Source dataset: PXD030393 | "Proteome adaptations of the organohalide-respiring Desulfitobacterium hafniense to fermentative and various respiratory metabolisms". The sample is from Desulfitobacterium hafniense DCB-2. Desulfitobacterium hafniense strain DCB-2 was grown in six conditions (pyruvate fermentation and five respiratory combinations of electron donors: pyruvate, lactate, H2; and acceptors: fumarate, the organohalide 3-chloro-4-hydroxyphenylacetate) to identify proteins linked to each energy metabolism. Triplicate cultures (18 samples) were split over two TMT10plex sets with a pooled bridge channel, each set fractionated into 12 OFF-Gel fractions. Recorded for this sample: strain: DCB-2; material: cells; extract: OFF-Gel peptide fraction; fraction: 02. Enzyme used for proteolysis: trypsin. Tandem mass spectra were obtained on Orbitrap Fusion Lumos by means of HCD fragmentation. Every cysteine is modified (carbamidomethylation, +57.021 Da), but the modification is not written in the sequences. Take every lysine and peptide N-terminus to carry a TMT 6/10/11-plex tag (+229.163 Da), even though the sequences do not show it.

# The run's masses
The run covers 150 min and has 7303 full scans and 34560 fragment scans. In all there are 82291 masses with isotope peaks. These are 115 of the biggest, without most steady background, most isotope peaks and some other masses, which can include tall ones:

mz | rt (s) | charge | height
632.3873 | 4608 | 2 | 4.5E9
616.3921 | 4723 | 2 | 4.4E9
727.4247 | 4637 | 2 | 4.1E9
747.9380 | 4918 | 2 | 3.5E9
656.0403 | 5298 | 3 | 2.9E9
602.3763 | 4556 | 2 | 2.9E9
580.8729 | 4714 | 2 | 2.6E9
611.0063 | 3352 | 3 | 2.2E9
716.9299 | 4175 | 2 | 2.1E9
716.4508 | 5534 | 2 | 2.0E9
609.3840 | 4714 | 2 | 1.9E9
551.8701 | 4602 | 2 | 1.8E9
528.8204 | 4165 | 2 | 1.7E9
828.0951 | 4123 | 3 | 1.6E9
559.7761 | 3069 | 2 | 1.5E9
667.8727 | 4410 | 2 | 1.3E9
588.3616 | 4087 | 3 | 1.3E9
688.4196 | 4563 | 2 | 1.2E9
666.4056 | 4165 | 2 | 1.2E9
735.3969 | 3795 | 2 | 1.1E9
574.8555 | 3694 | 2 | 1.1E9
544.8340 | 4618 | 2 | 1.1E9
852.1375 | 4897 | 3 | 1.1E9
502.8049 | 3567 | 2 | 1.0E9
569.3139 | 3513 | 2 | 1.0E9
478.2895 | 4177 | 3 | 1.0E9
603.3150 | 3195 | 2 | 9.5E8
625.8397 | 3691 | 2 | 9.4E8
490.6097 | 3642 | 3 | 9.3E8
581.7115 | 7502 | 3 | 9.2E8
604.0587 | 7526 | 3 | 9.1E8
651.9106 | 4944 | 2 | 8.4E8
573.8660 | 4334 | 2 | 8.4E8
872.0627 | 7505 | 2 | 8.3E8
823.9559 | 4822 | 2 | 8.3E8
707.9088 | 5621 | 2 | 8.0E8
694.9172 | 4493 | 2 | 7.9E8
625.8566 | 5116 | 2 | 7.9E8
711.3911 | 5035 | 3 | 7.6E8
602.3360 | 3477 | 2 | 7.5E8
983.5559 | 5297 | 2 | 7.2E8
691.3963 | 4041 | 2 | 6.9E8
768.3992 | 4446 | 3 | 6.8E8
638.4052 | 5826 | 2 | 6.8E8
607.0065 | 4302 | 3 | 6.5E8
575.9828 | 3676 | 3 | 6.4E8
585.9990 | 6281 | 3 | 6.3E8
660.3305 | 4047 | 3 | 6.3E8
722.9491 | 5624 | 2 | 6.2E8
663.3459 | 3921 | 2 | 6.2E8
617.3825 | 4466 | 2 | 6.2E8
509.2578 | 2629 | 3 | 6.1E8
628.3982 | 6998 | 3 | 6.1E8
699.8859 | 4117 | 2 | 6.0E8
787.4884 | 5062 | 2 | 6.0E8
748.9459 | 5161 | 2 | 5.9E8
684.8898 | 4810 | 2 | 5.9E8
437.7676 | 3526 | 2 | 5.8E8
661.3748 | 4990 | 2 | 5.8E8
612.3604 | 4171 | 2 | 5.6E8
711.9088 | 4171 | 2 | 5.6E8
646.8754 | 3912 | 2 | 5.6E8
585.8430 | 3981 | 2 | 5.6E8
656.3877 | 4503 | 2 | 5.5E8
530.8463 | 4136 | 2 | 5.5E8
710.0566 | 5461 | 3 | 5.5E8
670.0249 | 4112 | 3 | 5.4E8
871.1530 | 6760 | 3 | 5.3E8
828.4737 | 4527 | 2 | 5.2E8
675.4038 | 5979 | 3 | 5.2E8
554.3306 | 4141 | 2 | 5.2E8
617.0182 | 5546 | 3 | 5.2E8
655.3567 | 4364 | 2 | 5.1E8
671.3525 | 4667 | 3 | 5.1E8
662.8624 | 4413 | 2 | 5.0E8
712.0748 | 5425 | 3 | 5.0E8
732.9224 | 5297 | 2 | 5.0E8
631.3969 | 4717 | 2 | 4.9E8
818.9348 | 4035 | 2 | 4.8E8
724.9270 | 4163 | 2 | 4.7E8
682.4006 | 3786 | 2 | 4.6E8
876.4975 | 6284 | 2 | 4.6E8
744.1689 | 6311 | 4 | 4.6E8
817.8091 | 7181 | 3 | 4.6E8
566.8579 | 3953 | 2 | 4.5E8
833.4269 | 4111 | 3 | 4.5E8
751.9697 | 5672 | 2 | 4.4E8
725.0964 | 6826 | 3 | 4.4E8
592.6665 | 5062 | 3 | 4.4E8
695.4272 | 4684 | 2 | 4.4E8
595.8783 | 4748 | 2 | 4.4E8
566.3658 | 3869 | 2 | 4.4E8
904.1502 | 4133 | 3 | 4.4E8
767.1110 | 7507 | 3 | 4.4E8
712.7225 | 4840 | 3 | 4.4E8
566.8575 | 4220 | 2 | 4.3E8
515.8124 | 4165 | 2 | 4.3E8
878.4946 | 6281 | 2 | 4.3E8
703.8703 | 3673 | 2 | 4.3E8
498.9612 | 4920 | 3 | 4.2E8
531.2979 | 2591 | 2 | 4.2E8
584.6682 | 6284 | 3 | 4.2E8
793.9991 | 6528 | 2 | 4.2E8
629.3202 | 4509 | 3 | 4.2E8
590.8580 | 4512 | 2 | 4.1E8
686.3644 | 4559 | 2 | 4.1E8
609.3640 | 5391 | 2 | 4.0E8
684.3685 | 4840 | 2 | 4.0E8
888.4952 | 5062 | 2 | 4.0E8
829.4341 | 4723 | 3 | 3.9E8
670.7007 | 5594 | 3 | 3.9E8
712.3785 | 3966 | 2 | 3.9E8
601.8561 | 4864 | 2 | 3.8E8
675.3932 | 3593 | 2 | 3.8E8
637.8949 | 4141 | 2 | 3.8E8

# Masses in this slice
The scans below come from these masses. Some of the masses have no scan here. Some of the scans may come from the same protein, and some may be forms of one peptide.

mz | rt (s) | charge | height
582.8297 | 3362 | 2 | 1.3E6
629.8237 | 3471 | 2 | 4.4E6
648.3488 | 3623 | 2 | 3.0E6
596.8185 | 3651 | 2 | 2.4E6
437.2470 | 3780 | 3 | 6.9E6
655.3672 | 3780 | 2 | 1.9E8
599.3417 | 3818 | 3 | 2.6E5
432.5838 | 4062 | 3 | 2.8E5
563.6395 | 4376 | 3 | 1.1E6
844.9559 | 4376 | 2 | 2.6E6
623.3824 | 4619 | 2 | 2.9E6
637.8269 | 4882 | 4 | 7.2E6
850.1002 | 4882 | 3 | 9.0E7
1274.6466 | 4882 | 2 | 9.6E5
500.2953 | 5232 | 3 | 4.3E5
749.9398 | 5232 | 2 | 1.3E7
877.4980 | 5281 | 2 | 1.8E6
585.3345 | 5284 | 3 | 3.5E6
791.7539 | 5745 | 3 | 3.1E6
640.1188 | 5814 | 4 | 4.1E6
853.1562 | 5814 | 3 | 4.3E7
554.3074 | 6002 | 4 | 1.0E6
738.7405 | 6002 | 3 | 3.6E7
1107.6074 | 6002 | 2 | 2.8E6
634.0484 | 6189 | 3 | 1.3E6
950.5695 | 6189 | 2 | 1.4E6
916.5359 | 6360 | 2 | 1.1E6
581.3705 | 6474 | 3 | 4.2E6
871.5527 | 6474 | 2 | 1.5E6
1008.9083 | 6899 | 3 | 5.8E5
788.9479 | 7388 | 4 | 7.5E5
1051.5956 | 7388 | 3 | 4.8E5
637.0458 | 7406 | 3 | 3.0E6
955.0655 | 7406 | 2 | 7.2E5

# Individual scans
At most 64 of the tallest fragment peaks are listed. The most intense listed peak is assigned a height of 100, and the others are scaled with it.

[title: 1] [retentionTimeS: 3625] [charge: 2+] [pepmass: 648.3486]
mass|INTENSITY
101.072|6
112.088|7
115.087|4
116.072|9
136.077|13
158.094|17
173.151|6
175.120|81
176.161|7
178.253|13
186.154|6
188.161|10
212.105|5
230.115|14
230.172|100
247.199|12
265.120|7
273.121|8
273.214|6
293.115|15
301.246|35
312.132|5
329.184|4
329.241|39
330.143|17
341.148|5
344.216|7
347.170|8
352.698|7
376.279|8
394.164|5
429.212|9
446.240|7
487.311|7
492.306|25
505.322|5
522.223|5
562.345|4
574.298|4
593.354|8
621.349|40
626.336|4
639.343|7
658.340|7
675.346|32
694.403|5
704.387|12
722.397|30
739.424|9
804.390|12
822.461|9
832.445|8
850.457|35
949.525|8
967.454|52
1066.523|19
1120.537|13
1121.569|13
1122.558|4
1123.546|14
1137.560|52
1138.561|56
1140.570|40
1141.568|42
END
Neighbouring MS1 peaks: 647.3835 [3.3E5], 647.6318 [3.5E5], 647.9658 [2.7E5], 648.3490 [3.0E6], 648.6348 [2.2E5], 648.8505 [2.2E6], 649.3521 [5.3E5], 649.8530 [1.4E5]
Interpreted peaks: 101.07: immonium Q | 112.09: immonium R-NH3 | 136.08: immonium Y | 158.09: y1-NH3 | 175.12: y1 | 212.11: TQ-H2O internal | 230.12: TQ internal | 230.17: whole tag | 265.12: YE-CO internal | 273.12: y2-NH3 | 293.12: YE internal | 301.25: a1 | 329.18: TQV internal | 329.24: b1 | 330.14: y3-NH3 | 347.17: y3 | 394.16: YET internal | 429.21: y4-NH3 | 446.24: y4 | 492.31: b2 | 522.22: YETQ internal | 574.30: y5 | 593.35: a3 | 621.35: b3 | 639.34: prec-H2O(2+) | 675.35: y6 | 694.40: a4 | 704.39: b4-H2O | 722.40: b4 | 804.39: y7 | 822.46: a5 | 832.45: b5-H2O | 850.46: b5 | 949.53: b6 | 967.45: y8 | 1121.57: b8
Putative peptide: VYETQVGDR 0.99
Protein: Phosphoglucosamine mutase (glmM, Q24NW7)

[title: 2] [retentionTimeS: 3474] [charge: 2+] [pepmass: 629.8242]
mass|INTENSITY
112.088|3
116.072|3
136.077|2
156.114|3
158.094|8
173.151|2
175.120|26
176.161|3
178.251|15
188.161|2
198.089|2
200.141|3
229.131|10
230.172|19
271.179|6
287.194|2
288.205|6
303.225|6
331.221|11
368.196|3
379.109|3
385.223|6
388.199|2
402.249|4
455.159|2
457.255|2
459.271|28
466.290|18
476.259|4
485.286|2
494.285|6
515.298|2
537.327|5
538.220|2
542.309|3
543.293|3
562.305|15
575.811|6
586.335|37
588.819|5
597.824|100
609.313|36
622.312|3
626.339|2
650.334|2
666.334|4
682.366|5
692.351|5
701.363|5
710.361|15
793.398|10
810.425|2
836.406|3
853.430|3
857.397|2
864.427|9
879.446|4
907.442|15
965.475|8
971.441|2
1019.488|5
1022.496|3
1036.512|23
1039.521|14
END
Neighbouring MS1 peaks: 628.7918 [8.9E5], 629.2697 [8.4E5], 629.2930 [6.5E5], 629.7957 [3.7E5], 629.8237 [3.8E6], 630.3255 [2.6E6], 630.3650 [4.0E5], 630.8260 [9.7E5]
Interpreted peaks: 112.09: immonium R-NH3 | 136.08: immonium Y | 158.09: y1-NH3 | 175.12: y1 | 230.17: whole tag | 271.18: y2-NH3 | 288.21: y2 | 303.23: a1 | 331.22: b1 | 385.22: y3-NH3 | 402.25: y3 | 466.29: a2 | 485.29: y4-CH4SO | 494.29: b2 | 586.34: y5-CH4SO | 597.82: prec-CH4SO(2+) | 609.31: b3 | 650.33: y5 | 682.37: a4 | 692.35: b4-H2O | 701.36: y6-CH4SO | 710.36: b4 | 793.40: b5-CH4SO | 857.40: b5 | 864.43: y7-CH4SO | 907.44: b6-CH4SO | 971.44: b6
Putative peptide: TYDTM(ox)NLR 0.99
Protein: Elongation factor G (Dhaf_2972, B8FYS2)

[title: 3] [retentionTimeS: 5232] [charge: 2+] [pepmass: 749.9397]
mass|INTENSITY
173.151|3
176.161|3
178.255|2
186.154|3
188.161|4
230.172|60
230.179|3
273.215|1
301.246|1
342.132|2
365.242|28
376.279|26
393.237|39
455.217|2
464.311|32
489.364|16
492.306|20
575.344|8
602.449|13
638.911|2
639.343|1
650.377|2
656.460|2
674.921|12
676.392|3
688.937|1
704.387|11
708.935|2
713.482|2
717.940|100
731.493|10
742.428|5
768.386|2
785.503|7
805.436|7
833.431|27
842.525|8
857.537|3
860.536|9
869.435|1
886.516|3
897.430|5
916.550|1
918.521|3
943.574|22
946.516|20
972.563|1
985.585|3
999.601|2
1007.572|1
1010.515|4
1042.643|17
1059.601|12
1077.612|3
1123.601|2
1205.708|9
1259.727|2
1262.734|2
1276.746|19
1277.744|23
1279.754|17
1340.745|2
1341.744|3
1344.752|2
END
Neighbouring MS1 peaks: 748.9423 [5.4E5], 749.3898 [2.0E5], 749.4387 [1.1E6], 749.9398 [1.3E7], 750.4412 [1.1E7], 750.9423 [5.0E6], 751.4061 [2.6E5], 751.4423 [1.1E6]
Interpreted peaks: 230.17: whole tag | 365.24: a1 | 376.28: y1 | 393.24: b1 | 464.31: a2 | 489.36: y2 | 492.31: b2 | 575.34: b3-CH4SO | 602.45: y3 | 639.34: b3 | 704.39: b4-CH4SO | 713.48: y4-H2O | 717.94: prec-CH4SO(2+) | 731.49: y4 | 768.39: b4 | 833.43: b5-CH4SO | 842.53: y5-H2O | 860.54: y5 | 869.44: a5 | 897.43: b5 | 943.57: y6-CH4SO | 946.52: b6-CH4SO | 1007.57: y6 | 1010.52: b6 | 1042.64: y7-CH4SO | 1059.60: b7-CH4SO | 1123.60: b7
Putative peptide: YVM(ox)EELLK 0.99
Protein: Phosphoglucosamine mutase (glmM, Q24NW7)

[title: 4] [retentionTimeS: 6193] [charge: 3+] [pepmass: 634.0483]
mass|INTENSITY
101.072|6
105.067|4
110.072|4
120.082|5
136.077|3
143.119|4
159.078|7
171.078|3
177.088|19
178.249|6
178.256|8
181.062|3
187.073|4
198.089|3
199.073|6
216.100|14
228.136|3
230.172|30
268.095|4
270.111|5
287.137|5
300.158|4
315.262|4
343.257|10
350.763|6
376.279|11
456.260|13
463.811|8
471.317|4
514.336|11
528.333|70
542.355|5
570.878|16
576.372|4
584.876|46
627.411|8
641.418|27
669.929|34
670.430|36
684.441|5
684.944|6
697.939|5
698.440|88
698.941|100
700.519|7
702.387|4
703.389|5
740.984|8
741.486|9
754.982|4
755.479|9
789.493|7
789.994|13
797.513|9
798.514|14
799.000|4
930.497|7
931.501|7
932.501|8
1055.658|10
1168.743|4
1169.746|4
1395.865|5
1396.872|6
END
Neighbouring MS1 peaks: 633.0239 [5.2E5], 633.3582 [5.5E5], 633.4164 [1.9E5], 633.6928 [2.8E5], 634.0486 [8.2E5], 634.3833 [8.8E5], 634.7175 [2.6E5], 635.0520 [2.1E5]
Interpreted peaks: 101.07: immonium Q | 159.08: y2-H2O | 177.09: y2 | 198.09: SQ-H2O internal | 216.10: SQ internal | 228.14: LGG internal | 230.17: whole tag | 287.14: y3-H2O | 315.26: a1 | 343.26: b1 | 350.76: b2(2+) | 463.81: b4(2+) | 528.33: b5(2+) | 584.88: b6(2+) | 641.42: b7(2+) | 669.93: b8(2+) | 670.43: b8(2+) M+1 | 698.44: b9(2+) | 698.94: b9(2+) M+1 | 700.52: b2 | 754.98: b10(2+) | 789.49: b11-H2O(2+) | 789.99: b11-H2O(2+) M+1 | 1055.66: b5 | 1168.74: b6 | 1169.75: b6 M+1 | 1395.87: b9 | 1396.87: b9 M+1
Putative peptide: LKPEEILGGISQSA 0.99
Protein: CheW protein (Dhaf_1611, B8FPD4)

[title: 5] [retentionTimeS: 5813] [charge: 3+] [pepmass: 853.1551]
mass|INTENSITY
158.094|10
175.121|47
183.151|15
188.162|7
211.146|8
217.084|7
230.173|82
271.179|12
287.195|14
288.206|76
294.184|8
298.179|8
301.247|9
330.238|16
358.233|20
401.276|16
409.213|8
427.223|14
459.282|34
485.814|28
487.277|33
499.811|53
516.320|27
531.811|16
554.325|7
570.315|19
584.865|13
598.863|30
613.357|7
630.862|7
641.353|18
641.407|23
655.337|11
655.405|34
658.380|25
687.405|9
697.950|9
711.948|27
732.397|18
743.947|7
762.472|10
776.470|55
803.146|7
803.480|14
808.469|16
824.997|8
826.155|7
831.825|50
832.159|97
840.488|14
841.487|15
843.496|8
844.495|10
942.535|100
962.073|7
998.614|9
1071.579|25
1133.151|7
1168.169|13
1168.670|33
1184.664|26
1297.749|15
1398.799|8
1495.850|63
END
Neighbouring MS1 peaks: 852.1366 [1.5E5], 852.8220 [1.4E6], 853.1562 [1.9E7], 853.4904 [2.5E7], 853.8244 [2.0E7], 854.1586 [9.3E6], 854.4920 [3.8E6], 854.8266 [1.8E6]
Interpreted peaks: 158.09: y1-NH3 | 175.12: y1 | 183.15: PI-CO internal | 211.15: PI internal | 217.08: SE internal | 230.17: whole tag | 271.18: y2-NH3 | 287.20: b1 | 288.21: y2 | 298.18: PIS internal | 330.24: a2 | 358.23: b2 | 427.22: EPIS internal | 459.28: a3 | 487.28: b3 | 516.32: y4 | 531.81: b6(2+) | 554.33: PTLLE internal | 570.32: b4-CH4SO | 630.86: b8(2+) | 641.35: b5-CH4SO | 655.34: PISEVE internal | 687.41: b9(2+) | 732.40: y6 | 743.95: b10(2+) | 808.47: b11(2+) | 831.83: prec-CH4SO(3+) | 832.16: prec-CH4SO(3+) M+1 | 942.54: y8 | 998.61: b6-CH4SO | 1071.58: y9 | 1184.66: y10 | 1297.75: y11 | 1398.80: y12 | 1495.85: y13
Putative peptide: GAEM(ox)AKPTLLEPISEVEIR 0.99
Protein: Elongation factor G (Dhaf_2972, B8FYS2)

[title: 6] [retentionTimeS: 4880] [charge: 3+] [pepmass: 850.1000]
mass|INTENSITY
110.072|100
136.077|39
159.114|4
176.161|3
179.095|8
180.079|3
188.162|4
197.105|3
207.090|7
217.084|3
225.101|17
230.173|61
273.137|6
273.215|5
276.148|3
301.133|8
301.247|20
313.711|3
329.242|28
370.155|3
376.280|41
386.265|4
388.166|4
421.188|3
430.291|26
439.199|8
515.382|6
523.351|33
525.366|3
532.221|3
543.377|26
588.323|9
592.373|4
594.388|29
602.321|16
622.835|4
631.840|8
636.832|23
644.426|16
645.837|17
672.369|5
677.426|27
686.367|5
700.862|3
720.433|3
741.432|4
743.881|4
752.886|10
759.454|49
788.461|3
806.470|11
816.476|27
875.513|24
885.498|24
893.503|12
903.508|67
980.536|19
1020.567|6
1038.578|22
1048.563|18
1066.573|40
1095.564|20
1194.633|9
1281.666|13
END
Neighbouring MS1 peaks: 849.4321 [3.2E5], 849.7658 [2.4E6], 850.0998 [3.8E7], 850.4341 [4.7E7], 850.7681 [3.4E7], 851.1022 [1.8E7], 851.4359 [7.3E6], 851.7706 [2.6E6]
Interpreted peaks: 110.07: immonium H | 136.08: immonium Y | 197.11: HS-CO internal | 207.09: HS-H2O internal | 217.08: TD internal | 225.10: HS internal | 230.17: whole tag | 273.14: YH-CO internal | 301.13: YH internal | 301.25: a1 | 329.24: b1 | 370.16: SYH-H2O internal | 376.28: y1 | 388.17: SYH internal | 430.29: b2 | 439.20: HSVD internal | 515.38: a3 | 523.35: y2 | 525.37: b3-H2O | 543.38: b3 | 594.39: y3 | 602.32: b9(2+) | 636.83: b10-H2O(2+) | 644.43: b4 | 645.84: b10(2+) | 677.43: y4-CH4SO | 686.37: b11-H2O(2+) | 741.43: y4 | 743.88: b12-H2O(2+) | 752.89: b12(2+) | 759.45: b5 | 806.47: y5-CH4SO | 816.48: b6 | 875.51: a7 | 885.50: b7-H2O | 893.50: y6-CH4SO | 903.51: b7 | 980.54: y7-CH4SO | 1038.58: a8 | 1048.56: b8-H2O | 1066.57: b8 | 1095.56: y8-CH4SO | 1194.63: y9-CH4SO | 1281.67: y10-CH4SO
Putative peptide: VTLTDGSYHSVDSSEM(ox)AFK 0.99
Protein: Elongation factor G (Dhaf_2972, B8FYS2)

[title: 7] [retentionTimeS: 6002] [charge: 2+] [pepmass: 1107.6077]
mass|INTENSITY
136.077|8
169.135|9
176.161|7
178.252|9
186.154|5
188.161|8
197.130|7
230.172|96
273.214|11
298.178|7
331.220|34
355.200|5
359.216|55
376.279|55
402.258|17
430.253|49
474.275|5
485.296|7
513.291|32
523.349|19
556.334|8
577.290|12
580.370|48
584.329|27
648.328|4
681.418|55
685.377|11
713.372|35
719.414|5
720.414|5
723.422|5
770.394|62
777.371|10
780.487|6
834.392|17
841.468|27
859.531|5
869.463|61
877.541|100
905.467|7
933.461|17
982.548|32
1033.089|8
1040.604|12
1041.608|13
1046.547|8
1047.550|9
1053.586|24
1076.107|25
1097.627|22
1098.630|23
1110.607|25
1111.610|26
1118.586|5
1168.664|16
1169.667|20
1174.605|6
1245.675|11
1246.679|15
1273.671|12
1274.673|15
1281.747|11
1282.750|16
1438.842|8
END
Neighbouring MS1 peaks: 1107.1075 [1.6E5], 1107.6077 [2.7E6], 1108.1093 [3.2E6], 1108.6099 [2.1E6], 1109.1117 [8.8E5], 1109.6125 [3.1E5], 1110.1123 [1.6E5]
Interpreted peaks: 136.08: immonium Y | 169.14: PV-CO internal | 197.13: PV internal | 230.17: whole tag | 298.18: PVT internal | 331.22: a1 | 355.20: PVTG internal | 359.22: b1 | 376.28: y1 | 402.26: a2 | 430.25: b2 | 513.29: b3-CH4SO | 523.35: y2 | 577.29: b3 | 580.37: y3 | 584.33: b4-CH4SO | 648.33: b4 | 681.42: y4 | 713.37: b5-CH4SO | 770.39: b6-CH4SO | 777.37: b5 | 780.49: y5 | 834.39: b6 | 859.53: y6-H2O | 869.46: b7-CH4SO | 877.54: y6 | 905.47: a7 | 933.46: b7 | 982.55: b8-CH4SO | 1040.60: y7 | 1041.61: y7 M+1 | 1046.55: b8 | 1047.55: b8 M+1 | 1053.59: b9-CH4SO | 1097.63: y8 | 1098.63: y8 M+1 | 1110.61: b10-CH4SO | 1111.61: b10-CH4SO M+1 | 1168.66: y9 | 1169.67: y9 M+1 | 1174.61: b10 | 1273.67: b11-CH4SO | 1274.67: b11-CH4SO M+1 | 1281.75: y10 | 1282.75: y10 M+1
Putative peptide: EAM(ox)AEGVLAGYPVTGFK 0.99
Protein: Elongation factor G (Dhaf_2972, B8FYS2)

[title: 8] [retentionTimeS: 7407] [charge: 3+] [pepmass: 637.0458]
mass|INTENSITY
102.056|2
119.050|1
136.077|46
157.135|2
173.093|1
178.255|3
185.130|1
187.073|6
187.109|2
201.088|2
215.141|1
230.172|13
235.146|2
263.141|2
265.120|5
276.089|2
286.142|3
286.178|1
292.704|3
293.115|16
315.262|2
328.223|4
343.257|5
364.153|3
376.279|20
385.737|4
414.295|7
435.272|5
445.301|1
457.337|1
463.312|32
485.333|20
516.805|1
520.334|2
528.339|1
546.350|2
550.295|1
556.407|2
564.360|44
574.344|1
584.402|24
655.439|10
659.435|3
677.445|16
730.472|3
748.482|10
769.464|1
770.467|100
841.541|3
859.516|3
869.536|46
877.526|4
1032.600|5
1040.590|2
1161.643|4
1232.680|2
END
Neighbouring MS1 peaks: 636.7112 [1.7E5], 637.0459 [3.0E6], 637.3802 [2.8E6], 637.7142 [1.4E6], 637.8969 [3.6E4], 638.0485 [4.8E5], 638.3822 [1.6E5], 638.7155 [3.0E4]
Interpreted peaks: 102.06: immonium E | 136.08: immonium Y | 157.14: AL-CO internal | 173.09: EA-CO internal | 185.13: AL internal | 187.07: AD internal | 201.09: EA internal | 215.14: LT internal | 230.17: whole tag | 235.15: VY-CO internal | 263.14: VY internal | 265.12: YE-CO internal | 286.14: VAD internal | 286.18: ALT internal | 293.12: YE internal | 315.26: a1 | 343.26: b1 | 364.15: YEA internal | 376.28: y1 | 414.30: b2 | 445.30: y2-H2O | 457.34: a3 | 463.31: y2 | 485.33: b3 | 546.35: y3-H2O | 556.41: a4 | 564.36: y3 | 584.40: b4 | 655.44: b5 | 659.44: y4-H2O | 677.45: y4 | 730.47: y5-H2O | 748.48: y5 | 770.47: b6 | 841.54: a7 | 859.52: y6-H2O | 869.54: b7 | 877.53: y6 | 1032.60: b8 | 1040.59: y7 | 1161.64: b9 | 1232.68: b10
Putative peptide: LAAVADVYEALTSK 0.99
Protein: Metal dependent phosphohydrolase (Dhaf_3336, B8G2K4)

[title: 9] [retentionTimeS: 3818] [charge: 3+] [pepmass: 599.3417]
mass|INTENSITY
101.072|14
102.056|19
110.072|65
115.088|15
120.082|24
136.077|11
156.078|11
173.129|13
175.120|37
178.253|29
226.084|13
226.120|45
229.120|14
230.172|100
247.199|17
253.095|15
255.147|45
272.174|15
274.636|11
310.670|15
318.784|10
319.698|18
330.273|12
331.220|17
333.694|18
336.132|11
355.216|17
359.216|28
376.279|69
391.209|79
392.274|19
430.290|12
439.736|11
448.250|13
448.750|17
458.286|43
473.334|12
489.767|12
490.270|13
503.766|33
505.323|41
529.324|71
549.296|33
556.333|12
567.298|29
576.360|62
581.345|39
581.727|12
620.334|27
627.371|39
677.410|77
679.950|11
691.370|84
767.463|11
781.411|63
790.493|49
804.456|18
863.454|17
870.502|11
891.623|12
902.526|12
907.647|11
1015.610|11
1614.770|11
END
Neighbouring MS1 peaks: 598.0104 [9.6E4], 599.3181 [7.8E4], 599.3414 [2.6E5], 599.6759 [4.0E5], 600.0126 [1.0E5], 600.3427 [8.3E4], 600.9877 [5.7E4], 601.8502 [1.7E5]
Interpreted peaks: 101.07: immonium Q | 102.06: immonium E | 110.07: immonium H | 226.12: PQ internal | 230.17: whole tag | 253.10: HD internal | 331.22: a1 | 333.69: b4(2+) | 359.22: b1 | 376.28: y1 | 391.21: b5(2+) | 430.29: a2 | 439.74: b6(2+) | 458.29: b2 | 503.77: b7(2+) | 505.32: y2 | 529.32: b3 | 576.36: y3 | 677.41: y4 | 781.41: b5 | 790.49: y5 | 1015.61: y7
Putative peptide: EVAHDPQLTAEK 0.99
Protein: Uroporphyrinogen decarboxylase (URO-D) domain-containing protein (Dhaf_0534, B8FUV5)

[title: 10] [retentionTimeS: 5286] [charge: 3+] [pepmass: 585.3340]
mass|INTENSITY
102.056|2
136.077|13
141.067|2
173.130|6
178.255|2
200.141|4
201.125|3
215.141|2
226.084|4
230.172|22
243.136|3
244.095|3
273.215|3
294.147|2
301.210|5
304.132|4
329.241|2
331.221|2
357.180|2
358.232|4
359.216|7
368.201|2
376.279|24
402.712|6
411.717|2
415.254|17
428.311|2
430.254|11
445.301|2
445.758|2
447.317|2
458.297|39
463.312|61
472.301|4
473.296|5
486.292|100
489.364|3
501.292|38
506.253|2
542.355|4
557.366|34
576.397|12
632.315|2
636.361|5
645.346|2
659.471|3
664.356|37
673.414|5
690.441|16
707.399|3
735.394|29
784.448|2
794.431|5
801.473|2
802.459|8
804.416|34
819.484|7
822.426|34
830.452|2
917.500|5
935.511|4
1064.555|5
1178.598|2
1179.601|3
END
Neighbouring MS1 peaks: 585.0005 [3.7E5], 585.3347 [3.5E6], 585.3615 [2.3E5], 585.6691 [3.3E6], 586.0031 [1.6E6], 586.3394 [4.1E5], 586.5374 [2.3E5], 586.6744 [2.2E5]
Interpreted peaks: 102.06: immonium E | 136.08: immonium Y | 173.13: SL-CO internal | 201.13: SL internal | 215.14: LE-CO internal | 226.08: EN-H2O internal | 230.17: whole tag | 243.14: LE internal | 244.10: EN internal | 331.22: a1 | 357.18: LEN internal | 359.22: b1 | 376.28: y1 | 430.25: b2 | 445.30: y2-H2O | 463.31: y2 | 473.30: a3 | 501.29: b3 | 576.40: y3 | 636.36: a4 | 664.36: b4 | 673.41: y4-NH3 | 690.44: y4 | 707.40: a5 | 735.39: b5 | 794.43: a6 | 801.47: y5-H2O | 802.46: y5-NH3 | 804.42: b6-H2O | 819.48: y5 | 822.43: b6 | 917.50: b7-H2O | 935.51: b7 | 1064.56: b8 | 1178.60: b9
Putative peptide: EAAYASLENLSK 0.99
Protein: Metal dependent phosphohydrolase (Dhaf_3336, B8G2K4)

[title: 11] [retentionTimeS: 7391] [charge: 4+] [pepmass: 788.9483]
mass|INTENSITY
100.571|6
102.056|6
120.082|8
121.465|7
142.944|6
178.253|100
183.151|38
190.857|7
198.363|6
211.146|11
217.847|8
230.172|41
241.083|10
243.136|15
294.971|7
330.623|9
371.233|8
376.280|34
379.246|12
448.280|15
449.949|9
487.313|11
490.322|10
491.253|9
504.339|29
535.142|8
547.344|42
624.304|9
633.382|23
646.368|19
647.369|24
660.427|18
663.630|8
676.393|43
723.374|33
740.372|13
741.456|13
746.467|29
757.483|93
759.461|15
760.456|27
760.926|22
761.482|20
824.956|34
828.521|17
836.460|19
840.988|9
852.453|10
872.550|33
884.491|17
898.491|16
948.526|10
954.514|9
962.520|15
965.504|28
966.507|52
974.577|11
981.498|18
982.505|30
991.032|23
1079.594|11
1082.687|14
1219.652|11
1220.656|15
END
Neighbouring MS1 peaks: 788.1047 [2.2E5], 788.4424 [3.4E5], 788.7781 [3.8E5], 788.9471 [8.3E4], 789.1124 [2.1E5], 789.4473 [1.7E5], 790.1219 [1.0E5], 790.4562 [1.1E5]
Interpreted peaks: 102.06: immonium E | 120.08: immonium F | 230.17: whole tag | 376.28: y1 | 448.28: b2 | 487.31: y2-NH3 | 504.34: y2 | 633.38: y3 | 741.46: b5-H2O | 746.47: y4 | 759.46: b5 | 760.93: b12(2+) | 824.96: b13(2+) | 872.55: b6 | 898.49: b14(2+) | 962.52: b15(2+) | 974.58: y6 | 991.03: b16(2+) | 1082.69: b8
Putative peptide: FAPLTLPIGHEDQFQGVVDIIEQK 0.99
Protein: Elongation factor G (Dhaf_2972, B8FYS2)

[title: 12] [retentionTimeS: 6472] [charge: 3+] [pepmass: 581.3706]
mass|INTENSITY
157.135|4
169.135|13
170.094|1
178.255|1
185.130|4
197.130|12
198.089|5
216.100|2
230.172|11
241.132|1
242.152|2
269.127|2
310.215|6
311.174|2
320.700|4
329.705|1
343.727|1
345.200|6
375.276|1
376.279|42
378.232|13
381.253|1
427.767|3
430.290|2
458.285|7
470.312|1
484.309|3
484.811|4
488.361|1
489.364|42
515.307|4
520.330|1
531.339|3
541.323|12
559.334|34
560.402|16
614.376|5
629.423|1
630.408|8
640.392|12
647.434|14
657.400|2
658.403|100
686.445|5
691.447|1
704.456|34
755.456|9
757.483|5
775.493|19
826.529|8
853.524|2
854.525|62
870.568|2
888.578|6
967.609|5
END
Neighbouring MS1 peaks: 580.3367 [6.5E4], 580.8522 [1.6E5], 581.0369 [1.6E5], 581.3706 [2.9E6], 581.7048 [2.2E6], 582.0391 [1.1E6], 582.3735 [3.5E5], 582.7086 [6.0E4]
Interpreted peaks: 157.14: LA-CO internal | 169.14: VP-CO internal | 185.13: LA internal | 197.13: VP internal | 198.09: AGS-H2O internal | 216.10: AGS internal | 230.17: whole tag | 242.15: LAG internal | 310.22: PVL internal | 343.73: y5-H2O(2+) | 345.20: b1 | 376.28: y1 | 381.25: PVLA internal | 430.29: a2 | 458.29: b2 | 489.36: y2 | 531.34: a3 | 541.32: b3-H2O | 559.33: b3 | 560.40: y3 | 629.42: y4-H2O | 630.41: y4-NH3 | 640.39: b4-H2O | 647.43: y4 | 658.40: b4 | 686.45: y5-H2O | 704.46: y5 | 755.46: b5 | 757.48: y6-H2O | 775.49: y6 | 826.53: a6 | 854.53: b6 | 870.57: y7-H2O | 888.58: y7 | 967.61: b7
Putative peptide: DLTVPVLAGSALK 0.99
Protein: Elongation factor G (Dhaf_2972, B8FYS2)

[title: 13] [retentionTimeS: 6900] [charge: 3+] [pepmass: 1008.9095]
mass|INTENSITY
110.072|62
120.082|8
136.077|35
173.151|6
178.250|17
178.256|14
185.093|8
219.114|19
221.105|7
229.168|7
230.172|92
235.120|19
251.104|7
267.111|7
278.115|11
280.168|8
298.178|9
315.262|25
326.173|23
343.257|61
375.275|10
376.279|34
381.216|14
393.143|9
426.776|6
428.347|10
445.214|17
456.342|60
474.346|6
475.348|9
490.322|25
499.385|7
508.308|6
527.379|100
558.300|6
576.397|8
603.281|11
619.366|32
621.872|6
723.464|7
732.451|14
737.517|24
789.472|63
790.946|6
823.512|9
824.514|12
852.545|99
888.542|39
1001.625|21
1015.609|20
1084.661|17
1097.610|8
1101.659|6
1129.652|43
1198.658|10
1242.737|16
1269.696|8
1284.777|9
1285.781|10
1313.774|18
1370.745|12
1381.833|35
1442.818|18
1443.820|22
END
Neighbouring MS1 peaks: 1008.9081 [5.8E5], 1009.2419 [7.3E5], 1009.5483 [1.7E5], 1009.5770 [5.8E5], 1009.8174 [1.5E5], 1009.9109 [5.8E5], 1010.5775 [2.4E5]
Interpreted peaks: 110.07: immonium H | 136.08: immonium Y | 185.09: PS internal | 230.17: whole tag | 235.12: HP internal | 267.11: EH internal | 278.12: YN internal | 280.17: PSL-H2O internal | 298.18: PSL internal | 315.26: a1 | 326.17: PID internal | 343.26: b1 | 376.28: y1 | 393.14: DYN internal | 428.35: a2 | 445.21: PSLM(ox) internal | 456.34: b2 | 490.32: y2 | 499.39: a3 | 527.38: b3 | 558.30: PSLM(ox)I internal | 603.28: PIDYN internal | 619.37: y3 | 732.45: y4 | 737.52: b5 | 789.47: y5 | 852.55: b6 | 888.54: y6 | 1001.63: y7 | 1015.61: b7 | 1084.66: y8-CH4SO | 1101.66: a8 | 1129.65: b8 | 1242.74: b9 | 1284.78: y10-CH4SO | 1285.78: a10 | 1313.77: b10 | 1381.83: y11-CH4SO | 1442.82: b11 | 1443.82: b11 M+1
Putative peptide: LIAPIDYNLAEHPSLM(ox)IVGIENK 0.99
Protein: Metal dependent phosphohydrolase (Dhaf_3336, B8G2K4)

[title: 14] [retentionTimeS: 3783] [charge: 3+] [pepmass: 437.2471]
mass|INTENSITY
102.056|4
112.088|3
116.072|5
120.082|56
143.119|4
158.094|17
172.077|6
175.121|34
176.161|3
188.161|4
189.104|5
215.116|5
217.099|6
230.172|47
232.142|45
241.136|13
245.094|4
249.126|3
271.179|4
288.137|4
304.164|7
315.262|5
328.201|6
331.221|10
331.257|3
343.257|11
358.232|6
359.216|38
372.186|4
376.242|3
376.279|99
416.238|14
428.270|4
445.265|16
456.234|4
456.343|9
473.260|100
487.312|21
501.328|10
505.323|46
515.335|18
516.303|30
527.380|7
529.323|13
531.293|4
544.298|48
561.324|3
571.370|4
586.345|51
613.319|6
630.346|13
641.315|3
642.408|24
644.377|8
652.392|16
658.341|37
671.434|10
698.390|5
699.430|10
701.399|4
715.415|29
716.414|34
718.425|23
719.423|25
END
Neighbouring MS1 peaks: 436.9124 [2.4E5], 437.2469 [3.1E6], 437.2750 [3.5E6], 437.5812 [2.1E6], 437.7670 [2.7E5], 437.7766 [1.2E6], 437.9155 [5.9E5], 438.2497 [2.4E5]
Interpreted peaks: 102.06: immonium E | 120.08: immonium F | 230.17: whole tag | 331.22: a1 | 359.22: b1 | 376.28: y1 | 445.27: a2 | 456.23: b2-NH3 | 473.26: b2 | 487.31: y2-H2O | 505.32: y2 | 516.30: a3 | 544.30: b3 | 630.35: a4 | 641.32: b4-NH3 | 652.39: y3 | 658.34: b4
Putative peptide: ENANFEK 0.99
Protein: Elongation factor G (Dhaf_2972, B8FYS2)

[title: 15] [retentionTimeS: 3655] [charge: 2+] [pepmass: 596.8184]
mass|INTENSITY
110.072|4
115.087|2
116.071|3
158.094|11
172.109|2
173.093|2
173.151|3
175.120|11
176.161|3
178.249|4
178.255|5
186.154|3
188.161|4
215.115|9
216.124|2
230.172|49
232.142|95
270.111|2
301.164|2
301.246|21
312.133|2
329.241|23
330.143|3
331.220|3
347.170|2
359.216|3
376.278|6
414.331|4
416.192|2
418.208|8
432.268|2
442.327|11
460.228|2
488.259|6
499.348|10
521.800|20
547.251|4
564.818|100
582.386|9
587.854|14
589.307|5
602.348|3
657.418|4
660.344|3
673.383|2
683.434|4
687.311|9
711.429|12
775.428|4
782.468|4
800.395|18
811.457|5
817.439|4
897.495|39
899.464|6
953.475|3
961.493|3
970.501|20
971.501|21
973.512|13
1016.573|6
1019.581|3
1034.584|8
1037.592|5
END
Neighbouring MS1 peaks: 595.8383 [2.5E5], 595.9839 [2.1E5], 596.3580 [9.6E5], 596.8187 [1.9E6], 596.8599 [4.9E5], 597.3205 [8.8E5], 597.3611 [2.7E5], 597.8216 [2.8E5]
Interpreted peaks: 158.09: y1-NH3 | 175.12: y1 | 215.12: y2-NH3 | 230.17: whole tag | 232.14: y2 | 301.25: a1 | 329.24: b1 | 330.14: y3-NH3 | 347.17: y3 | 414.33: a2 | 418.21: y4 | 442.33: b2 | 499.35: b3 | 547.25: y5 | 564.82: prec-CH4SO(2+) | 582.39: b4-CH4SO | 687.31: y7-CH4SO | 711.43: b5-CH4SO | 775.43: b5 | 782.47: b6-CH4SO | 800.40: y8-CH4SO | 897.50: b7-CH4SO | 961.49: b7
Putative peptide: VLGM(ox)EADGR 0.99
Protein: Elongation factor G (Dhaf_2972, B8FYS2)

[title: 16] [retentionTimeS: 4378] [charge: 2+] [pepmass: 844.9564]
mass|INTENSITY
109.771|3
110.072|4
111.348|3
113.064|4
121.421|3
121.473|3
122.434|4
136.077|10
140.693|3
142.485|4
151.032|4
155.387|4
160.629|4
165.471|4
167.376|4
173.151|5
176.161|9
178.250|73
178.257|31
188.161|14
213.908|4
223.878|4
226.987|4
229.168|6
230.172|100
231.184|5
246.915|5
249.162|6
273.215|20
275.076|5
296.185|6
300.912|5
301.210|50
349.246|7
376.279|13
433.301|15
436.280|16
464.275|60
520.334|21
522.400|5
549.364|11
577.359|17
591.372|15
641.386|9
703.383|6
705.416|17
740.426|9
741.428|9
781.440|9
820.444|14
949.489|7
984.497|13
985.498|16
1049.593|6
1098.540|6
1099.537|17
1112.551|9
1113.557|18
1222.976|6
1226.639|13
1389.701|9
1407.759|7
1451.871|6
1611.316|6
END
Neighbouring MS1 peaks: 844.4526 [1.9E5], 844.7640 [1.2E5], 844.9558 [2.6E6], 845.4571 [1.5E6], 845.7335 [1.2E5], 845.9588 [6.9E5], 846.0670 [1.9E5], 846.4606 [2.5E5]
Interpreted peaks: 136.08: immonium Y | 230.17: whole tag | 273.22: a1 | 301.21: b1 | 376.28: y1 | 433.30: y2 | 436.28: a2 | 464.28: b2 | 520.33: y3 | 549.36: a3 | 577.36: b3 | 591.37: y4 | 705.42: y5 | 740.43: b4 | 820.44: y6 | 949.49: y7 | 984.50: b6 | 985.50: b6 M+1 | 1098.54: b7 | 1112.55: y8
Putative peptide: AYIYEN(deam)NASGK 0.99
Protein: Elongation factor G (Dhaf_2972, B8FYS2)

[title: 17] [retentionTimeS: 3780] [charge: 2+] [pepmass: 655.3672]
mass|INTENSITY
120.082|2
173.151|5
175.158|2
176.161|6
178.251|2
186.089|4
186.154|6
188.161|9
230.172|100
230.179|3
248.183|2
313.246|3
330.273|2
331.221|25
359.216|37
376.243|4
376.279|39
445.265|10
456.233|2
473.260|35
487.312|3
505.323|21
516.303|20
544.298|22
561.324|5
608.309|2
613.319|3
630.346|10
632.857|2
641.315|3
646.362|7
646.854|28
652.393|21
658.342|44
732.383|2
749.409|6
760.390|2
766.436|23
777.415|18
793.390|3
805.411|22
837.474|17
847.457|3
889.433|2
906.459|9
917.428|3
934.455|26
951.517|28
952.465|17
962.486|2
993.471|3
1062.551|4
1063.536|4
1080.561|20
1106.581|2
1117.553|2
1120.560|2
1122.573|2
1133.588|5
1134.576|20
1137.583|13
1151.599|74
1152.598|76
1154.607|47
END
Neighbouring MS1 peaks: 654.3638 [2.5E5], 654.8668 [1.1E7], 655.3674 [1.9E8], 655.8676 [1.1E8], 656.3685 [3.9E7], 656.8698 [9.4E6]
Same neutral mass as scan 14, in a different charge state and at about the same time. Recurring here: scan 14's b1, b2, b3, b4, y1, y2 and y3.
Interpreted peaks: 120.08: immonium F | 186.09: NA internal | 230.17: whole tag | 331.22: a1 | 359.22: b1 | 376.28: y1 | 445.27: a2 | 456.23: b2-NH3 | 473.26: b2 | 487.31: y2-H2O | 505.32: y2 | 516.30: a3 | 544.30: b3 | 630.35: a4 | 641.32: b4-NH3 | 646.36: prec-H2O(2+) | 646.85: prec-NH3(2+) | 652.39: y3 | 658.34: b4 | 749.41: y4-NH3 | 766.44: y4 | 777.42: a5 | 805.41: b5 | 837.47: y5 | 906.46: a6 | 917.43: b6-NH3 | 934.46: b6 | 951.52: y6
Putative peptide: ENANFEK 0.99
Protein: Elongation factor G (Dhaf_2972, B8FYS2)

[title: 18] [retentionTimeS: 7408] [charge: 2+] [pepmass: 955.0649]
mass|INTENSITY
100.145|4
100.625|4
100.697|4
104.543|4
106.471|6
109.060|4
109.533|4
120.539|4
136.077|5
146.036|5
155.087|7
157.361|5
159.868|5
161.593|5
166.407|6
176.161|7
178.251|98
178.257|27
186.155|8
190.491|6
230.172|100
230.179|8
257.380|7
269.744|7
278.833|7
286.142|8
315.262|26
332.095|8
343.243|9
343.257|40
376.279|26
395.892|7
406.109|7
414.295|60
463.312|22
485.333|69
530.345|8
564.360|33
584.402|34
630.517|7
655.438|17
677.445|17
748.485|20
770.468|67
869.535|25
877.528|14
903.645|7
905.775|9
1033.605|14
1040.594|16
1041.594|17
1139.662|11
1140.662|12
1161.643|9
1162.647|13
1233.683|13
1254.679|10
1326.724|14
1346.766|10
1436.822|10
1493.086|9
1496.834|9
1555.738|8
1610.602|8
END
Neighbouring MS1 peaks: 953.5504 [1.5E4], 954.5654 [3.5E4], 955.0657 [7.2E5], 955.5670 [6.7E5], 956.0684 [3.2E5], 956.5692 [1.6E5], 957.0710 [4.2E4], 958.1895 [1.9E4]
Same neutral mass as scan 8, at another charge and at about the same time. Recurring here: scan 8's b9, y1, y2, y3, y4, y5, y6 and y7.
Interpreted peaks: 136.08: immonium Y | 230.17: whole tag | 286.14: VAD internal | 315.26: a1 | 343.26: b1 | 376.28: y1 | 414.30: b2 | 463.31: y2 | 485.33: b3 | 564.36: y3 | 584.40: b4 | 655.44: b5 | 677.45: y4 | 748.49: y5 | 770.47: b6 | 869.54: b7 | 877.53: y6 | 1040.59: y7 | 1041.59: y7 M+1 | 1139.66: y8 | 1140.66: y8 M+1 | 1161.64: b9 | 1162.65: b9 M+1 | 1254.68: y9
Putative peptide: LAAVADVYEALTSK 0.99
Protein: Metal dependent phosphohydrolase (Dhaf_3336, B8G2K4)

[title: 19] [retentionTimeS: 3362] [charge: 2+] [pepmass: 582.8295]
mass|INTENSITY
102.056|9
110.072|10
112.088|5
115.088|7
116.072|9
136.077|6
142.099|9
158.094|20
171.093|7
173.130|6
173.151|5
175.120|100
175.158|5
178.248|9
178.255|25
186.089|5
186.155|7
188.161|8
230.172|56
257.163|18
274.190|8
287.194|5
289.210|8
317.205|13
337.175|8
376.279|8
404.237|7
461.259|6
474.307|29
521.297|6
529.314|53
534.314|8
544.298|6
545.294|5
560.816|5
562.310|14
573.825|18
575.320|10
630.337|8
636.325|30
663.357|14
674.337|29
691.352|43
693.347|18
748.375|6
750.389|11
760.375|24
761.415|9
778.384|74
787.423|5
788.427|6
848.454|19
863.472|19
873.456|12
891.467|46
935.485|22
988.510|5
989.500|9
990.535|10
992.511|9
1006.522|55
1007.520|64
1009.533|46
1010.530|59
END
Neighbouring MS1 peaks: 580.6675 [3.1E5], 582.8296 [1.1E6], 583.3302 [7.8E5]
Interpreted peaks: 102.06: immonium E | 112.09: immonium R-NH3 | 158.09: y1-NH3 | 175.12: y1 | 230.17: whole tag | 257.16: y2-NH3 | 274.19: y2 | 289.21: a1 | 317.21: b1 | 404.24: b2 | 461.26: b3 | 474.31: y4 | 534.31: a4 | 544.30: b4-H2O | 562.31: b4 | 573.83: prec-H2O(2+) | 663.36: a5 | 691.35: b5 | 750.39: a6 | 760.38: b6-H2O | 761.42: y7 | 778.38: b6 | 848.45: y8 | 863.47: a7 | 873.46: b7-H2O | 891.47: b7 | 990.54: b8
Putative peptide: SSGTESLVR 0.99
Protein: Phosphoglucosamine mutase (glmM, Q24NW7)

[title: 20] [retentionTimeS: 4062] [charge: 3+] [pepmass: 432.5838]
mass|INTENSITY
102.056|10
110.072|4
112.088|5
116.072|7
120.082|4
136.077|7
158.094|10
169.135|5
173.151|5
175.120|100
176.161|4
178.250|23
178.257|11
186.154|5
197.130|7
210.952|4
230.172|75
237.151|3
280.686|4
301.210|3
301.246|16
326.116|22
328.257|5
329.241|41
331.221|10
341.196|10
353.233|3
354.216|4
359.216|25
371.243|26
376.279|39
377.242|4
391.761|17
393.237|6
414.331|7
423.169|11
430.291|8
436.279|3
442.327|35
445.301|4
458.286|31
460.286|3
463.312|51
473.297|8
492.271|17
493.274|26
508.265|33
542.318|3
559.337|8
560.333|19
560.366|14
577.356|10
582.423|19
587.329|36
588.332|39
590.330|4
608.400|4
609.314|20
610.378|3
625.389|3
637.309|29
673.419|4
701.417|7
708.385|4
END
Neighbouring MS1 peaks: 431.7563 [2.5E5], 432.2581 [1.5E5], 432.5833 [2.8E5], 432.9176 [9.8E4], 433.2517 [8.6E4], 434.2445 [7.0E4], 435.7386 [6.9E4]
Interpreted peaks: 102.06: immonium E | 136.08: immonium Y | 230.17: whole tag | 280.69: y3(2+) | 376.28: y1 | 393.24: b1 | 445.30: y2-H2O | 463.31: y2 | 508.27: b2 | 560.37: y3 | 609.31: a3 | 637.31: b3
Putative peptide: YDEVPSK 0.95
Protein: Elongation factor G (Dhaf_2972, B8FYS2)

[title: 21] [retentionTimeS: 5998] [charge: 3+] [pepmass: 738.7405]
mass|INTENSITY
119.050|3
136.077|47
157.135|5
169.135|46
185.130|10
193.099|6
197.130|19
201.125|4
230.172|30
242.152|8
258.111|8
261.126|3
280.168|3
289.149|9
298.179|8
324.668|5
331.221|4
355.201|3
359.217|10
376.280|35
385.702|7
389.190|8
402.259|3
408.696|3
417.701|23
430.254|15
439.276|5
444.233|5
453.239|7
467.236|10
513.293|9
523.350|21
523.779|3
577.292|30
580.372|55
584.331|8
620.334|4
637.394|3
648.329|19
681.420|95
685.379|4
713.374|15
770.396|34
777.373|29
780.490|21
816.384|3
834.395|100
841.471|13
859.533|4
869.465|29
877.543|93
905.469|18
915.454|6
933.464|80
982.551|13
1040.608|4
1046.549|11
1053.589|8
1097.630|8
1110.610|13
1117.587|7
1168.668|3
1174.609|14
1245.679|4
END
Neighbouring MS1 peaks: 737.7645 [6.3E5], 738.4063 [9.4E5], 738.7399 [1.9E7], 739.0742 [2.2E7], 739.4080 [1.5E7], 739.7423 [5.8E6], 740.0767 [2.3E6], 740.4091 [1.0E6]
Same neutral mass as scan 7, in a different charge state and at about the same time. Shared peaks include that scan's y2, y3, y4, y5, y6, y7, y8 and y9.
Interpreted peaks: 136.08: immonium Y | 157.14: LA-CO internal | 169.14: PV-CO internal | 185.13: LA internal | 197.13: PV internal | 201.13: VT internal | 230.17: whole tag | 242.15: LAG internal | 258.11: AEG internal | 261.13: YP internal | 280.17: PVT-H2O internal | 298.18: PVT internal | 331.22: a1 | 355.20: PVTG internal | 359.22: b1 | 376.28: y1 | 402.26: a2 | 430.25: b2 | 439.28: y6(2+) | 513.29: b3-CH4SO | 523.35: y2 | 577.29: b3 | 580.37: y3 | 584.33: b4-CH4SO | 620.33: a4 | 648.33: b4 | 681.42: y4 | 713.37: b5-CH4SO | 770.40: b6-CH4SO | 777.37: b5 | 780.49: y5 | 816.38: b6-H2O | 834.40: b6 | 859.53: y6-H2O | 869.47: b7-CH4SO | 877.54: y6 | 905.47: a7 | 915.45: b7-H2O | 933.46: b7 | 982.55: b8-CH4SO | 1040.61: y7 | 1046.55: b8 | 1053.59: b9-CH4SO | 1097.63: y8 | 1110.61: b10-CH4SO | 1117.59: b9 | 1168.67: y9 | 1174.61: b10
Putative peptide: EAM(ox)AEGVLAGYPVTGFK 0.99
Protein: Elongation factor G (Dhaf_2972, B8FYS2)

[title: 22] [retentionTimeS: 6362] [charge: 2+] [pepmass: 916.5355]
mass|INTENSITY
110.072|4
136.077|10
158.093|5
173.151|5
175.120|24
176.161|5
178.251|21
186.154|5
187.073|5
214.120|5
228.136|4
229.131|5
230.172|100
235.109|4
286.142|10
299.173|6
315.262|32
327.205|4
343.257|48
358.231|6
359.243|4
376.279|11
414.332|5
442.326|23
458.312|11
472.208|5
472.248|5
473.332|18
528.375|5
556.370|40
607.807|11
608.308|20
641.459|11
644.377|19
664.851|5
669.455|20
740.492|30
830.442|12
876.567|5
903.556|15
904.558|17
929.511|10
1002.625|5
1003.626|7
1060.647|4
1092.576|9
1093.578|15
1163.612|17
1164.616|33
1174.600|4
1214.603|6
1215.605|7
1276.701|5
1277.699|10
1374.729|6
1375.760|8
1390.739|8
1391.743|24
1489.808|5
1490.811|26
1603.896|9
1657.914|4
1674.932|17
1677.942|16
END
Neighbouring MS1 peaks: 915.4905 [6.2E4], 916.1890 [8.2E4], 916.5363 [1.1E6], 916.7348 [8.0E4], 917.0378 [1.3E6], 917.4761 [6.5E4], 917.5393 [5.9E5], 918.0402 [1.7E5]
Interpreted peaks: 136.08: immonium Y | 158.09: y1-NH3 | 175.12: y1 | 187.07: GE internal | 214.12: VN internal | 228.14: NI internal | 229.13: y2-NH3 | 230.17: whole tag | 235.11: AY internal | 286.14: VGE internal | 299.17: NIA internal | 315.26: a1 | 327.21: VNI internal | 343.26: b1 | 359.24: y3 | 414.33: a2 | 442.33: b2 | 458.31: y4 | 528.38: a3 | 556.37: b3 | 641.46: a4 | 644.38: y6 | 669.46: b4 | 740.49: b5 | 830.44: y8 | 903.56: b6 | 904.56: b6 M+1 | 929.51: y9 | 1002.63: b7 | 1092.58: y10 | 1163.61: y11 | 1276.70: y12 | 1390.74: y13 | 1489.81: y14
Putative peptide: LVNIAYVGEGEVLAR 0.99
Protein: Metal dependent phosphohydrolase (Dhaf_3336, B8G2K4)

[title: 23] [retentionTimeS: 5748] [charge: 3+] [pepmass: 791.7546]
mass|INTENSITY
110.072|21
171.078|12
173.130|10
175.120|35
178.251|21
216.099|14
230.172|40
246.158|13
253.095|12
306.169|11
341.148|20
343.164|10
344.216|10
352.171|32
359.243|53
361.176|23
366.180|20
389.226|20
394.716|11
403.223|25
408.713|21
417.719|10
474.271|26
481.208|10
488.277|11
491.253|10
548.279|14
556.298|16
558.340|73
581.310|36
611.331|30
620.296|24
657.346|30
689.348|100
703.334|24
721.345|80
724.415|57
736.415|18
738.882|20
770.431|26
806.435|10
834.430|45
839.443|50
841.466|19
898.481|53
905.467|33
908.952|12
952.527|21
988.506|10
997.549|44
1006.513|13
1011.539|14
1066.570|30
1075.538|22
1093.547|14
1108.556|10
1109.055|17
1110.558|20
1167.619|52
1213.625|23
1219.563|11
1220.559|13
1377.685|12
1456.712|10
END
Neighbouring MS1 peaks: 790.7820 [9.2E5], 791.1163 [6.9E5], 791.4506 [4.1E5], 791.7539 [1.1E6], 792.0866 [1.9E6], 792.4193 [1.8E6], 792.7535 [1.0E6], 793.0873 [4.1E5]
Interpreted peaks: 110.07: immonium H | 175.12: y1 | 216.10: TN internal | 230.17: whole tag | 246.16: y2 | 253.10: HD internal | 306.17: y5(2+) | 343.16: NLD internal | 344.22: b1 | 359.24: y3 | 366.18: DIH internal | 403.22: TSIT internal | 474.27: y4 | 481.21: DIHD internal | 491.25: b2 | 556.30: b3-CH4SO | 611.33: y5 | 620.30: b3 | 657.35: b4-CH4SO | 703.33: b4-H2O | 721.35: b4 | 724.42: y6 | 770.43: b5-CH4SO | 806.44: a5 | 834.43: b5 | 839.44: y7 | 841.47: b6-CH4SO | 905.47: b6 | 952.53: y8 | 988.51: b7-H2O | 1006.51: b7 | 1066.57: y9 | 1075.54: b8-H2O | 1093.55: b8 | 1167.62: y10
Putative peptide: NM(ox)ETIATSITNLDIHDIAR 0.99
Protein: tRNA (guanine-N(1)-)-methyltransferase C-terminal domain-containing protein (Dhaf_3756, B8FRL2)

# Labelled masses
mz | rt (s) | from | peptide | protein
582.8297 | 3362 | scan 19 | SSGTESLVR | glmM
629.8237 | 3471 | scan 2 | TYDTM(ox)NLR | Elongation factor G (B8FYS2)
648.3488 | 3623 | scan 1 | VYETQVGDR | glmM
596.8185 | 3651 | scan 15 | VLGM(ox)EADGR | Elongation factor G (B8FYS2)
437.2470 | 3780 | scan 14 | ENANFEK | Elongation factor G (B8FYS2)
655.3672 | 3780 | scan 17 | ENANFEK | Elongation factor G (B8FYS2)
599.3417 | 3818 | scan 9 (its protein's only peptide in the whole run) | EVAHDPQLTAEK | Uroporphyrinogen decarboxylase (URO-D) domain-containing protein (B8FUV5) (rests on one peptide)
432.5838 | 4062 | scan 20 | YDEVPSK | Elongation factor G (B8FYS2)
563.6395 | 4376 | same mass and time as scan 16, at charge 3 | AYIYEN(deam)NASGK | Elongation factor G (B8FYS2)
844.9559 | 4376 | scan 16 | AYIYEN(deam)NASGK | Elongation factor G (B8FYS2)
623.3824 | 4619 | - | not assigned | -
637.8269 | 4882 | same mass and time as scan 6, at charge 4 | VTLTDGSYHSVDSSEM(ox)AFK | Elongation factor G (B8FYS2)
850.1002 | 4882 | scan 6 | VTLTDGSYHSVDSSEM(ox)AFK | Elongation factor G (B8FYS2)
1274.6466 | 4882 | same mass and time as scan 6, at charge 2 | VTLTDGSYHSVDSSEM(ox)AFK | Elongation factor G (B8FYS2)
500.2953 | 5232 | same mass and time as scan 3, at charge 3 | YVM(ox)EELLK | glmM
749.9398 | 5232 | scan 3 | YVM(ox)EELLK | glmM
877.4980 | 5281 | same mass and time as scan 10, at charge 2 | EAAYASLENLSK | Metal dependent phosphohydrolase (B8G2K4)
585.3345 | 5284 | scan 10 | EAAYASLENLSK | Metal dependent phosphohydrolase (B8G2K4)
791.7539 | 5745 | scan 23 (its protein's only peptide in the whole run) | NM(ox)ETIATSITNLDIHDIAR | tRNA (guanine-N(1)-)-methyltransferase C-terminal domain-containing protein (B8FRL2) (rests on one peptide)
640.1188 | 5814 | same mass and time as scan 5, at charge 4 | GAEM(ox)AKPTLLEPISEVEIR | Elongation factor G (B8FYS2)
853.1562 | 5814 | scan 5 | GAEM(ox)AKPTLLEPISEVEIR | Elongation factor G (B8FYS2)
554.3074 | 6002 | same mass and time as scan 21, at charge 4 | EAM(ox)AEGVLAGYPVTGFK | Elongation factor G (B8FYS2)
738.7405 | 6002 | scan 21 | EAM(ox)AEGVLAGYPVTGFK | Elongation factor G (B8FYS2)
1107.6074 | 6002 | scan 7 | EAM(ox)AEGVLAGYPVTGFK | Elongation factor G (B8FYS2)
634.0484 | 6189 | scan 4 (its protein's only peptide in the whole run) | LKPEEILGGISQSA | CheW protein (B8FPD4) (rests on one peptide)
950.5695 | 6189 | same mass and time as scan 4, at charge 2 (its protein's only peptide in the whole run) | LKPEEILGGISQSA | CheW protein (B8FPD4) (rests on one peptide)
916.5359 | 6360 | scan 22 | LVNIAYVGEGEVLAR | Metal dependent phosphohydrolase (B8G2K4)
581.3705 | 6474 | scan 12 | DLTVPVLAGSALK | Elongation factor G (B8FYS2)
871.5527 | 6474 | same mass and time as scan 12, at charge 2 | DLTVPVLAGSALK | Elongation factor G (B8FYS2)
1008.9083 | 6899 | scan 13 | LIAPIDYNLAEHPSLM(ox)IVGIENK | Metal dependent phosphohydrolase (B8G2K4)
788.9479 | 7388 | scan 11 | FAPLTLPIGHEDQFQGVVDIIEQK | Elongation factor G (B8FYS2)
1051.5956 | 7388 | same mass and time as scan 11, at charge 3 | FAPLTLPIGHEDQFQGVVDIIEQK | Elongation factor G (B8FYS2)
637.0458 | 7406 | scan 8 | LAAVADVYEALTSK | Metal dependent phosphohydrolase (B8G2K4)
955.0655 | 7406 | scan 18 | LAAVADVYEALTSK | Metal dependent phosphohydrolase (B8G2K4)

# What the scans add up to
- Scans 1, 3 and 19: 3 peptides of Phosphoglucosamine mutase (glmM, Q24NW7). These scans cover residues 300-316 and 410-418 of its 445 residues.
- Scans 2, 5, 6, 7, 11, 12, 14, 15, 16, 17, 20 and 21: 10 peptides of Elongation factor G (Dhaf_2972, B8FYS2). These scans cover residues 3-10, 139-145, 159-193, 251-263, 524-559, 569-587, 607-615 and 652-658 of its 673 residues.
- Scans 8, 10, 13, 18 and 22: 4 peptides of Metal dependent phosphohydrolase (Dhaf_3336, B8G2K4). These scans cover residues 3-17, 72-83, 242-255 and 334-356 of its 356 residues.